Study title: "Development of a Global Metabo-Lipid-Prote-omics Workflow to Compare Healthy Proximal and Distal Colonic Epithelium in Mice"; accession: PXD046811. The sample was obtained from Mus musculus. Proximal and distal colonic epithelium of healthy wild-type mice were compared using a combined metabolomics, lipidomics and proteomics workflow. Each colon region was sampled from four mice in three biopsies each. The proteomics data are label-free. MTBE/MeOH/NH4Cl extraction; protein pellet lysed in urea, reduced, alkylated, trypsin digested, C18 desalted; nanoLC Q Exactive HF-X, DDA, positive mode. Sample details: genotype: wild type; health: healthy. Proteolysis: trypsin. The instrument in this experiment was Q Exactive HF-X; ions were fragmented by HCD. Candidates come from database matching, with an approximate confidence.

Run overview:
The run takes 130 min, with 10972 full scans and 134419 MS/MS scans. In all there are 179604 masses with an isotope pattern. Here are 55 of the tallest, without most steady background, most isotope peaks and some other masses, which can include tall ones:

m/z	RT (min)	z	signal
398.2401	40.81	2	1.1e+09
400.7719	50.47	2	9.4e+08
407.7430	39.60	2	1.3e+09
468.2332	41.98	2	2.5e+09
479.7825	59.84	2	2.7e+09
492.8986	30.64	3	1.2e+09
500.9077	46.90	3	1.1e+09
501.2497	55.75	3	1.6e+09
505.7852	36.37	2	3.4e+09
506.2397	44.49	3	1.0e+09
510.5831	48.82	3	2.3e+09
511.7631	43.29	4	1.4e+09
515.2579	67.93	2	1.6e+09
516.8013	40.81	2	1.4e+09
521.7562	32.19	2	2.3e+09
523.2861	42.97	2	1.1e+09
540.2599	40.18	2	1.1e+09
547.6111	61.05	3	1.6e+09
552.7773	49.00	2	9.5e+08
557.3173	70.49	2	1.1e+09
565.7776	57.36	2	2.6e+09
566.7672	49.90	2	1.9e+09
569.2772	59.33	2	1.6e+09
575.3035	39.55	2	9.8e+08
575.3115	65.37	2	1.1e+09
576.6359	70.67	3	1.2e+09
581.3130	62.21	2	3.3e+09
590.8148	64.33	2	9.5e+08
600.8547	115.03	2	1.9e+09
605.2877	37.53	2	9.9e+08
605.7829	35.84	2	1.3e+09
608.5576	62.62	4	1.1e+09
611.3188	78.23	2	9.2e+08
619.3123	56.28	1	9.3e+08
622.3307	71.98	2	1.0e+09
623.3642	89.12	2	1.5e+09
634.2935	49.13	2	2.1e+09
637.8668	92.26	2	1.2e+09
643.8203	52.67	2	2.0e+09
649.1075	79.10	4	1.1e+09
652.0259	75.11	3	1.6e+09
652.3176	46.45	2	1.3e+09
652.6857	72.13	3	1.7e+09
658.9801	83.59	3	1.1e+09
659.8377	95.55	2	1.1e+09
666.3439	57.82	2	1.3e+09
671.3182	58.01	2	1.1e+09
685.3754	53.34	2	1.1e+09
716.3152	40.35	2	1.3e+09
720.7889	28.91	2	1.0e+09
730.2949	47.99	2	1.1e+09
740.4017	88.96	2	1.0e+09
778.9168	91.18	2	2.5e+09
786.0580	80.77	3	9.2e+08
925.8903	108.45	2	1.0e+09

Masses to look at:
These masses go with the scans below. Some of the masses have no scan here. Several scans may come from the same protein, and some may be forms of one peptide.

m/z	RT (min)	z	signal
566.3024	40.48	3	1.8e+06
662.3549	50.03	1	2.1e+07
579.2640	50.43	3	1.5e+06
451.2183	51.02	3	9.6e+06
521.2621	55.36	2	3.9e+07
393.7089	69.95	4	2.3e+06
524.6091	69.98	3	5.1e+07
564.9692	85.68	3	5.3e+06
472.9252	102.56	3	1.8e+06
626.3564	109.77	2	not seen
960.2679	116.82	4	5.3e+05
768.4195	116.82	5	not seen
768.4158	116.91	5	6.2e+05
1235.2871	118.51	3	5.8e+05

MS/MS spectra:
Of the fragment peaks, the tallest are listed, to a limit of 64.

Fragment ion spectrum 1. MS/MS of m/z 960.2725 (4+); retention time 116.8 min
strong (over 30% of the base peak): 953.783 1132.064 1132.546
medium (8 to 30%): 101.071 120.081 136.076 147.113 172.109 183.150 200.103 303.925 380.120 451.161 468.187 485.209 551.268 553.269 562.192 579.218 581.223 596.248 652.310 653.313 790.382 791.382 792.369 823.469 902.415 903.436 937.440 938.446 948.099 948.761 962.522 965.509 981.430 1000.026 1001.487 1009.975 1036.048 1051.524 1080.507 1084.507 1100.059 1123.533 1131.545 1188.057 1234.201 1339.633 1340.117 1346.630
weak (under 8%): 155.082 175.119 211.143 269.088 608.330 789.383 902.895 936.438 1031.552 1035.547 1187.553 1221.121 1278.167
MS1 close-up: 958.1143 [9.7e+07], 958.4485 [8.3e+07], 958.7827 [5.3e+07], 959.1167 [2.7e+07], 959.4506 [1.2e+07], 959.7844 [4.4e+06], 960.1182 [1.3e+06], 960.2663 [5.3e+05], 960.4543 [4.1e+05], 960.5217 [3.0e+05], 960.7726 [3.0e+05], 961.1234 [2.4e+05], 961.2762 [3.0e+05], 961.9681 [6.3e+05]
Labelled peaks:
mz,ion
175.12,y(1) +R
965.51,y(8)
608.33,y(10)^2 +IH
1000.03,y(17)^2
1035.55,y(18)^2 +A
1100.06,y(19)^2 +E
1221.12,y(21)^2 +EL
1031.55,y(27)^3
101.07,Imm-Q
120.08,Imm-F
136.08,Imm-Y
1036.05,y(18)^2 13C
Possible identities: {"SREIFLSQPILLELEAPLKIC(+57.02)GDIHGQYTDLLR": "good"}
Protein: Serine/threonine-protein phosphatase PP1-beta catalytic subunit (Ppp1cb, P62141)

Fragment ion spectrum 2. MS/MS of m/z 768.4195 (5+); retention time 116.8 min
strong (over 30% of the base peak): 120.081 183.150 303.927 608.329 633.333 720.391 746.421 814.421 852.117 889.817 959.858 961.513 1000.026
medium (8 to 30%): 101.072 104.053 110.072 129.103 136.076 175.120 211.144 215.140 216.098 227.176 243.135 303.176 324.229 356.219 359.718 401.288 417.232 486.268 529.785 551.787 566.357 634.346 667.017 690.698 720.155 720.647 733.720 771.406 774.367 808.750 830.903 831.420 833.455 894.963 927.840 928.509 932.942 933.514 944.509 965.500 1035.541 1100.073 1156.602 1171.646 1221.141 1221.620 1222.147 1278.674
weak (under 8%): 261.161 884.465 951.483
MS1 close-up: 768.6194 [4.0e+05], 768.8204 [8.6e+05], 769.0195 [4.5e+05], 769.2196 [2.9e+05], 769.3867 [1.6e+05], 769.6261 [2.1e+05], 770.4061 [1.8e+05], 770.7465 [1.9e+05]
Same neutral mass as scan 1, in a different charge state and at about the same time. Recurring here: scan 1's y(1), y(8), y(10)^2, y(17)^2, y(18)^2, y(19)^2 and y(21)^2.
Labelled peaks:
mz,ion
175.12,y(1) +R
401.29,y(3) +LL
965.50,y(8)
551.79,y(9)^2 +H
608.33,y(10)^2 +I
774.37,y(13)^2 +C(+57.02)GD
830.90,y(14)^2 +I
894.96,y(15)^2 +K
951.48,y(16)^2 +L
1000.03,y(17)^2 +P
667.02,y(17)^3
1035.54,y(18)^2 +A
690.70,y(18)^3
1100.07,y(19)^2 +E
733.72,y(19)^3
1156.60,y(20)^2 +L
771.41,y(20)^3
1221.14,y(21)^2 +E
814.42,y(21)^3
852.12,y(22)^3 +L
889.82,y(23)^3 +L
959.86,y(25)^3 +PI
486.27,b(4)
633.33,b(5) +F
746.42,b(6) +L
833.46,b(7) +S
417.23,b(7)^2
961.51,b(8) +Q
529.79,b(9)^2 +P
1171.65,b(10) +I
634.35,b(11)-NH3^2
933.51,a(8)
183.15,PI-CO internal
211.14,PI internal
215.14,EI-CO internal
216.10,SQ internal
227.18,IL internal
243.14,EI internal
261.16,IF internal
324.23,PIL internal
356.22,LLE internal
566.36,PILLE internal
101.07,Imm-Q
110.07,Imm-H
120.08,Imm-F
136.08,Imm-Y
Possible identities: {"SREIFLSQPILLELEAPLKIC(+57.02)GDIHGQYTDLLR": "firm"}
Protein: Serine/threonine-protein phosphatase PP1-beta catalytic subunit (Ppp1cb, P62141)

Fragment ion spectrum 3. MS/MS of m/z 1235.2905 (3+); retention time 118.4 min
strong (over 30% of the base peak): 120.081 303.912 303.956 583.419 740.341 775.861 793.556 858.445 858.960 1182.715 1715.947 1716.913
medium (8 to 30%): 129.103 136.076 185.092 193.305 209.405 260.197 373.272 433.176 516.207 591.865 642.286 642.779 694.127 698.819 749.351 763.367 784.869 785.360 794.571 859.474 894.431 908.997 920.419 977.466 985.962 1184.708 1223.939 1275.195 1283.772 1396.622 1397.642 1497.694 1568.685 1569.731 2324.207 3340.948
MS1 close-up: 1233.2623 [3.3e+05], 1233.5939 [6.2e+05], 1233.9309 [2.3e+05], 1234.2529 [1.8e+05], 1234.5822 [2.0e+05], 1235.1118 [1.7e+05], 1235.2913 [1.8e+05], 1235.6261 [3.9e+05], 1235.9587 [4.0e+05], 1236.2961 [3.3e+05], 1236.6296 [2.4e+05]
Labelled peaks:
mz,ion
260.20,y(2) +IK
583.42,y(5) +PLL
793.56,y(7) +PL
1182.72,y(10) +PEY
591.87,y(10)^2
1283.77,y(11) +T
1715.95,y(15)
909.00,y(16)^2 +T
920.42,b(7)
642.29,b(10)^2 +SFE
1396.62,b(11) +L
698.82,b(11)^2
1497.69,b(12) +T
749.35,b(12)^2
784.87,b(13)^2 +A
129.10,y(1)-H2O
740.34,b(12)-H2O^2
775.86,b(13)-H2O^2
985.96,b(17)-H2O^2
433.18,PDGY internal
120.08,Imm-F
136.08,Imm-Y
Possible identities: {"VDREQYESFELTAFATTPDGYTPEYPLPLLIK": "good"}
Protein: Desmocollin-2 (Dsc2, P55292)

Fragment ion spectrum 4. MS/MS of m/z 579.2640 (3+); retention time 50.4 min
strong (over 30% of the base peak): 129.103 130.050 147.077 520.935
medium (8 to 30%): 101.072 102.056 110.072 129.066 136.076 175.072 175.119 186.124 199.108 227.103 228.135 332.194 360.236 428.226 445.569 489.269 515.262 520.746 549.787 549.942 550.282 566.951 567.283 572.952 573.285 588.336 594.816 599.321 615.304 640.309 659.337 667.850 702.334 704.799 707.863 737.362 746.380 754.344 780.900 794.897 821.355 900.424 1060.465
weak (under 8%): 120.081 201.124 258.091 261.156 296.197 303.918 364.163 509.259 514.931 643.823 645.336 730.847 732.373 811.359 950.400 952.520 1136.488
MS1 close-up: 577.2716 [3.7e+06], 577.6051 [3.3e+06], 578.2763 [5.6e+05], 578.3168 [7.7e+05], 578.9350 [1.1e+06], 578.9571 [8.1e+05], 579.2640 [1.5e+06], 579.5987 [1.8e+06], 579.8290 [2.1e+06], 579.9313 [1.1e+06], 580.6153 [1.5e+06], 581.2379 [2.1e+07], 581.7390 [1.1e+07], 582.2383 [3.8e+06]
Labelled peaks:
mz,ion
573.29,y(10)^2
129.10,y(1)-H2O
702.33,y(12)-NH3^2
730.85,y(13)-NH3^2
102.06,a(1)
101.07,Imm-Q
120.08,Imm-F
Possible identities: {"EEGFQVGTEDDREPK": "tentative"}
Protein: Oxidoreductase-like domain-containing protein 1 (Oxld1, Q9CR10), if the peptide is right

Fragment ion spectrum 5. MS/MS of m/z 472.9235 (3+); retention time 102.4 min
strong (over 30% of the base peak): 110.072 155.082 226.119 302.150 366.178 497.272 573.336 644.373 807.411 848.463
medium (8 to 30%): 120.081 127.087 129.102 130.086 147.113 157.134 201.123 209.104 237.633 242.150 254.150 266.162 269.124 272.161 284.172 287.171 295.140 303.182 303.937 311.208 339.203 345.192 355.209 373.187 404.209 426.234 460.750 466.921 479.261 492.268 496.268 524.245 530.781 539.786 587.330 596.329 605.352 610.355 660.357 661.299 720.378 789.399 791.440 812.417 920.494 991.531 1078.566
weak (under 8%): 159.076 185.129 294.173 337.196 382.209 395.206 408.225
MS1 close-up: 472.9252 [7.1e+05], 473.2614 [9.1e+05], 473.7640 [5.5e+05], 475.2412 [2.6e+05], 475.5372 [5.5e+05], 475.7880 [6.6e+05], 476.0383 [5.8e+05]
Labelled peaks:
mz,ion
147.11,y(1) +K
610.36,y(5)
991.53,y(8) +FSF
496.27,y(8)^2
1078.57,y(9) +S
539.79,y(9)^2
339.20,b(3) +(-17.03)-QKV
426.23,b(4) +S
807.41,b(7) +FSF
404.21,b(7)^2
129.10,y(1)-H2O
130.09,y(1)-NH3
530.78,y(9)-H2O^2
644.37,y(11)-H2O^2
408.23,b(4)-H2O
789.40,b(7)-H2O
395.21,b(7)-H2O^2
311.21,a(3)
466.92,parent-H2O^3
120.08,Imm-F
Possible identities: {"(-17.03)-QKVSFSFSFTKK": "good"}
Protein: Histone-lysine N-methyltransferase SETD2 (Setd2, E9Q5F9)

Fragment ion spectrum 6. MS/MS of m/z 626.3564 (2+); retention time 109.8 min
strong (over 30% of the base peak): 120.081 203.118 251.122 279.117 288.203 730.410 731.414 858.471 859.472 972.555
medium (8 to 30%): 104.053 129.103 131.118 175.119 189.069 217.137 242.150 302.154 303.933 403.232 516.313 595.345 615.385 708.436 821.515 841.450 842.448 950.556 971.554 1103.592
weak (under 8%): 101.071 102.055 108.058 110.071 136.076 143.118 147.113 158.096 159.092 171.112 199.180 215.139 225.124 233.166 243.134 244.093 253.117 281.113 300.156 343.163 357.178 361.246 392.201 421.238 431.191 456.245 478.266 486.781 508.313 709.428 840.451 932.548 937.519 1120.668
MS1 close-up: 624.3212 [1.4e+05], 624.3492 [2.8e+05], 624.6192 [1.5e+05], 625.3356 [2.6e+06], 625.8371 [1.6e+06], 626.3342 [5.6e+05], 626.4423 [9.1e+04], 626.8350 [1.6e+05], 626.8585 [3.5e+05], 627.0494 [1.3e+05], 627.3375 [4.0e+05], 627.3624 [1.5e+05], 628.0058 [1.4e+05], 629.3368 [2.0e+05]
Labelled peaks:
mz,ion
147.11,y(1) +K
361.25,y(3) +TI
508.31,y(4) +F
595.35,y(5) +S
708.44,y(6) +L
821.52,y(7) +I
950.56,y(8) +E
1120.67,y(10) +GI
189.07,b(2) +MG
302.15,b(3) +I
129.10,y(1)-H2O
932.55,y(8)-H2O
102.06,Imm-E
104.05,Imm-M
120.08,Imm-F
Possible identities: {"MGIEILSFTIK": "firm"}
Protein: Flotillin-2 (Flot2, Q60634)

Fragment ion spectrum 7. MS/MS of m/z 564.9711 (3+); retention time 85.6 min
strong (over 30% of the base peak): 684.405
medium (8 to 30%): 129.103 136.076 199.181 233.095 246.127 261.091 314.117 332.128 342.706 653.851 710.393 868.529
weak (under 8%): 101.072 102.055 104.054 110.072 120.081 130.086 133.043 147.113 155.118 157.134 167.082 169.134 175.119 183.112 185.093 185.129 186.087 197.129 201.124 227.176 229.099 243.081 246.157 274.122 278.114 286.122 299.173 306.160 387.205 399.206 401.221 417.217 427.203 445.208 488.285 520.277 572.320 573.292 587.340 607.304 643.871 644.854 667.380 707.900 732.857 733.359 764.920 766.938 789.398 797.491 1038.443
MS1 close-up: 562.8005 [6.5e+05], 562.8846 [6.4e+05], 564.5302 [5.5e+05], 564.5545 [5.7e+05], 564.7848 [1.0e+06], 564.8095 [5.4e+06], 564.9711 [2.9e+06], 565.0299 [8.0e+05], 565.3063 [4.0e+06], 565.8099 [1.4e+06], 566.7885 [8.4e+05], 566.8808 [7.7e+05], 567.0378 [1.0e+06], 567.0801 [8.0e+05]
Labelled peaks:
mz,ion
175.12,y(1) +R
306.16,y(2) +M
401.22,y(6)^2
572.32,y(9)^2 +TQI
653.85,y(10)^2 +Y
710.39,y(11)^2 +I
766.94,y(12)^2 +L
274.12,b(2) +C(+57.02)L
387.21,b(3) +I
133.04,a(1)
246.13,a(2)
101.07,Imm-Q
102.06,Imm-E
104.05,Imm-M
136.08,Imm-Y
Possible identities: {"C(+57.02)LIYTQILRPEMR": "firm"}
Protein: ADP-ribosyl cyclase/cyclic ADP-ribose hydrolase 1 (Cd38, P56528)
Looks chimeric with: EMAIPVLEAR, 2+, precursor 564.81. Ions: y(2) 246.16, b(2) 261.09, b(3) 332.13, b(4) 445.21, y(4) 488.29, y(6) 684.41, y(7) 797.49, y(8) 868.53

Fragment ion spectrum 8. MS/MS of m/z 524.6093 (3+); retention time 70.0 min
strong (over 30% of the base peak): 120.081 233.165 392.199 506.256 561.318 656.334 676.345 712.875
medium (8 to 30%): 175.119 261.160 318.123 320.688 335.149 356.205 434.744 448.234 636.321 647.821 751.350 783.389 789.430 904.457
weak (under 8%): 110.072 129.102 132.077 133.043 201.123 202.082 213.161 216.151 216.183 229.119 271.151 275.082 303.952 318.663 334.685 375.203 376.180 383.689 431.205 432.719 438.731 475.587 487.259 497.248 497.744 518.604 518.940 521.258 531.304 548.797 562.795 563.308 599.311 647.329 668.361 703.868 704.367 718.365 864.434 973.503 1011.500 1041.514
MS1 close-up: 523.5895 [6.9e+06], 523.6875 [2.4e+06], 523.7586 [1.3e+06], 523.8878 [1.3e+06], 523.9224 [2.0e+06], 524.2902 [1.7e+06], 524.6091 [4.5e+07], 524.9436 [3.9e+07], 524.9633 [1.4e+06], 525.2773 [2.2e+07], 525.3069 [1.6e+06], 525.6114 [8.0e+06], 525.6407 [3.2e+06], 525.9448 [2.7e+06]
Labelled peaks:
mz,ion
175.12,y(1) +R
335.15,y(2) +C(+57.02)
448.23,y(3) +I
561.32,y(4) +L
676.35,y(5) +D
789.43,y(6) +L
904.46,y(7) +D
1041.51,y(8) +H
521.26,y(8)^2
599.31,y(9)^2 +R
656.33,y(10)^2 +N
712.88,y(11)^2 +L
475.59,y(11)^3
261.16,b(2) +FL
375.20,b(3) +N
531.30,b(4) +R
668.36,b(5) +H
334.69,b(5)^2
783.39,b(6) +D
392.20,b(6)^2
1011.50,b(8) +LD
506.26,b(8)^2
562.80,b(9)^2 +L
318.12,y(2)-NH3
431.21,y(3)-NH3
647.33,y(10)-H2O^2
647.82,y(10)-NH3^2
703.87,y(11)-H2O^2
704.37,y(11)-NH3^2
383.69,b(6)-NH3^2
497.25,b(8)-H2O^2
497.74,b(8)-NH3^2
233.17,a(2)
518.60,parent-H2O^3
201.12,DL-CO internal
229.12,DL internal
271.15,NR internal
110.07,Imm-H
120.08,Imm-F
133.04,Imm-C(cam)
518.94,parent-H2O^3 13C
Possible identities: {"FLNRHDLDLIC(+57.02)R": "firm"}
Protein: Serine/threonine-protein phosphatase PP1-beta catalytic subunit (Ppp1cb, P62141)

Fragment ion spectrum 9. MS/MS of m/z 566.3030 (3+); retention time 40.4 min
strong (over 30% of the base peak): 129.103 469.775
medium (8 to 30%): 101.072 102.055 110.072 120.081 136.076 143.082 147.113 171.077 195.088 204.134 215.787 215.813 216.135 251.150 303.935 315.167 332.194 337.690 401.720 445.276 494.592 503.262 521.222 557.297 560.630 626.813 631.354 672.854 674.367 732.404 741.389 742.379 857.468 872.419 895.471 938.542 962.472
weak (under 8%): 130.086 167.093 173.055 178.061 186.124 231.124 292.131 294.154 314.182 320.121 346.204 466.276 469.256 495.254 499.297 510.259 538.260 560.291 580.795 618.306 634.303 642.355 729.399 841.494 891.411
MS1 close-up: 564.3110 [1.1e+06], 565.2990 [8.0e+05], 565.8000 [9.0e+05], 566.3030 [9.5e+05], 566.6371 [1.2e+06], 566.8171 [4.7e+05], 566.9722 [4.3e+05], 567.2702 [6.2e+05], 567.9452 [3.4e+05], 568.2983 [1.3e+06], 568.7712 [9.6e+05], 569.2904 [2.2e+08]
Labelled peaks:
mz,ion
147.11,y(1) +K
204.13,y(2) +G
332.19,y(3) +Q
445.28,y(4) +I
631.35,y(5) +W
732.40,y(6) +T
895.47,y(7) +Y
580.80,y(9)^2 +HQ
672.85,y(11)^2 +LA
741.39,y(12)^2 +H
494.59,y(12)^3
216.14,b(2) +SK
466.28,b(4) +HL
674.37,b(6) +AH
337.69,b(6)^2
401.72,b(7)^2 +Q
626.81,b(10)^2 +YTW
129.10,y(1)-H2O
130.09,y(1)-NH3
186.12,y(2)-H2O
314.18,y(3)-H2O
315.17,y(3)-NH3
503.26,y(8)-H2O^2
618.31,b(10)-NH3^2
560.29,parent-H2O^3
560.63,parent-NH3^3
101.07,Imm-Q
110.07,Imm-H
136.08,Imm-Y
Possible identities: {"SKHLAHQYTWIQGK": "firm"}
Protein: ADP-ribosyl cyclase/cyclic ADP-ribose hydrolase 1 (Cd38, P56528)

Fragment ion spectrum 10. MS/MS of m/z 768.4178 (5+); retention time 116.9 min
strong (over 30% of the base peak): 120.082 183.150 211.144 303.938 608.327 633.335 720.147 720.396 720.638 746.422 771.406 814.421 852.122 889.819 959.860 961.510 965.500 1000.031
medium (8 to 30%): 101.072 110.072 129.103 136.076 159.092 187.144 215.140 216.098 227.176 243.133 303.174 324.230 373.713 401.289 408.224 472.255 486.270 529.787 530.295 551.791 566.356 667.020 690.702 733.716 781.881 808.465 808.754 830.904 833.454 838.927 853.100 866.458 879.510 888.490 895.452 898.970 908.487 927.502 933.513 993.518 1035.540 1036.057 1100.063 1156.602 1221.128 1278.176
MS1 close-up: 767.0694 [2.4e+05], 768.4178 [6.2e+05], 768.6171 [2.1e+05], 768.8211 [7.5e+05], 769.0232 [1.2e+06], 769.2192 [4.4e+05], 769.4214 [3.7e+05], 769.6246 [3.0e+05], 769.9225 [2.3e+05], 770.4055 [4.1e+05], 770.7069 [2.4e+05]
Same neutral mass as scan 1, in a different charge state and at about the same time. The peaks in common include that scan's y(8), y(10)^2, y(17)^2, y(18)^2, y(19)^2 and y(21)^2.
Labelled peaks:
mz,ion
401.29,y(3) +LLR
908.49,y(7)
965.50,y(8) +G
551.79,y(9)^2 +H
608.33,y(10)^2 +I
830.90,y(14)^2
1000.03,y(17)^2 +PLK
667.02,y(17)^3
1035.54,y(18)^2 +A
690.70,y(18)^3
1100.06,y(19)^2 +E
733.72,y(19)^3
1156.60,y(20)^2 +L
771.41,y(20)^3
1221.13,y(21)^2 +E
814.42,y(21)^3
852.12,y(22)^3 +L
889.82,y(23)^3 +L
927.50,y(24)^3 +I
959.86,y(25)^3 +P
486.27,b(4)
633.34,b(5) +F
746.42,b(6) +L
373.71,b(6)^2
833.45,b(7) +S
961.51,b(8) +Q
529.79,b(9)^2 +P
408.22,b(7)-H2O^2
472.26,b(8)-H2O^2
933.51,a(8)
183.15,PI-CO internal
211.14,PI internal
215.14,EI-CO internal
216.10,SQ internal
227.18,IL internal
243.13,EI internal
324.23,PIL internal
566.36,PILLE internal
101.07,Imm-Q
110.07,Imm-H
120.08,Imm-F
136.08,Imm-Y
Possible identities: {"SREIFLSQPILLELEAPLKIC(+57.02)GDIHGQYTDLLR": "firm"}
Protein: Serine/threonine-protein phosphatase PP1-beta catalytic subunit (Ppp1cb, P62141)

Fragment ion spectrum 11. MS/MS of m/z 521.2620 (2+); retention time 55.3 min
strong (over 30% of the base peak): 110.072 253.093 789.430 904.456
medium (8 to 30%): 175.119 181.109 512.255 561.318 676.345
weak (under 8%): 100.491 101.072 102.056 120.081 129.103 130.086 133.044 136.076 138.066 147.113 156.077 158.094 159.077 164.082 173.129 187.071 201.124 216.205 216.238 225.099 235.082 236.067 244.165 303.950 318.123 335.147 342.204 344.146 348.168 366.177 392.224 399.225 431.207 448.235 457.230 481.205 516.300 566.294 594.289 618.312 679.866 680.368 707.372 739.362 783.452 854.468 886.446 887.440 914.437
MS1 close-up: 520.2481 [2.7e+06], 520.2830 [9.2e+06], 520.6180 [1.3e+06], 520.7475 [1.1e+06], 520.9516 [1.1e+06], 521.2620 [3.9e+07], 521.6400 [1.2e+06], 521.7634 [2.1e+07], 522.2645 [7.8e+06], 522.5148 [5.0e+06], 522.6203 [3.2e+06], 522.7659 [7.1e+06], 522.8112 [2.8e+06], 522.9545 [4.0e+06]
Against scan 8, the neutral mass is about 530.30 Da lighter. Shared peaks include that scan's y(1), y(2), y(3), y(4), y(5), y(6) and y(7). Moved by the same mass: scan 8's b(6) to 253.09 (b(2) here), b(8) to 481.21 (b(4) here).
Labelled peaks:
mz,ion
175.12,y(1) +R
335.15,y(2) +C(+57.02)
448.24,y(3) +I
561.32,y(4) +L
676.35,y(5) +D
789.43,y(6) +L
904.46,y(7) +D
253.09,b(2) +HD
366.18,b(3) +L
481.21,b(4) +D
594.29,b(5) +L
707.37,b(6) +I
158.09,y(1)-NH3
318.12,y(2)-NH3
431.21,y(3)-NH3
886.45,y(7)-H2O
235.08,b(2)-H2O
348.17,b(3)-H2O
225.10,a(2)
566.29,a(5)
512.26,parent-H2O^2
342.20,LDL internal
344.15,DLD internal
457.23,DLDL internal
110.07,Imm-H
133.04,Imm-C(cam)
Possible identities: {"HDLDLIC(+57.02)R": "firm"}
Protein: Serine/threonine-protein phosphatase PP1-beta catalytic subunit (Ppp1cb, P62141) (or a close relative)

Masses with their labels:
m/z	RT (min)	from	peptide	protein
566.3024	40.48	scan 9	SKHLAHQYTWIQGK	Cd38
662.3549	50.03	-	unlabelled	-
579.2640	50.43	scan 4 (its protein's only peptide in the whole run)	EEGFQVGTEDDREPK (uncertain)	Oxld1, if the peptide is right (rests on one peptide)
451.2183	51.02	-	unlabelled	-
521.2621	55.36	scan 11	HDLDLIC(+57.02)R	Ppp1cb (or a close relative)
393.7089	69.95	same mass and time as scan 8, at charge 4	FLNRHDLDLIC(+57.02)R	Ppp1cb
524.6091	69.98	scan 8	FLNRHDLDLIC(+57.02)R	Ppp1cb
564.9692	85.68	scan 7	C(+57.02)LIYTQILRPEMR	Cd38
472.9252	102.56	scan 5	(-17.03)-QKVSFSFSFTKK	Setd2
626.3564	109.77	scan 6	MGIEILSFTIK	Flot2
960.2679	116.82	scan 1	SREIFLSQPILLELEAPLKIC(+57.02)GDIHGQYTDLLR	Ppp1cb
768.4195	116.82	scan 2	SREIFLSQPILLELEAPLKIC(+57.02)GDIHGQYTDLLR	Ppp1cb
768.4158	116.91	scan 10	SREIFLSQPILLELEAPLKIC(+57.02)GDIHGQYTDLLR	Ppp1cb
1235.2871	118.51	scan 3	VDREQYESFELTAFATTPDGYTPEYPLPLLIK	Dsc2

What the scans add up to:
- Scans 1, 2, 8, 10 and 11: 3 peptides of Serine/threonine-protein phosphatase PP1-beta catalytic subunit (Ppp1cb, P62141). These scans cover residues 41-73 and 234-245 of its 327 residues. 1 of the peptides could also come from a close relative.
- Scans 7 and 9: 2 peptides of ADP-ribosyl cyclase/cyclic ADP-ribose hydrolase 1 (Cd38, P56528). These scans cover residues 70-82 and 132-145 of its 304 residues.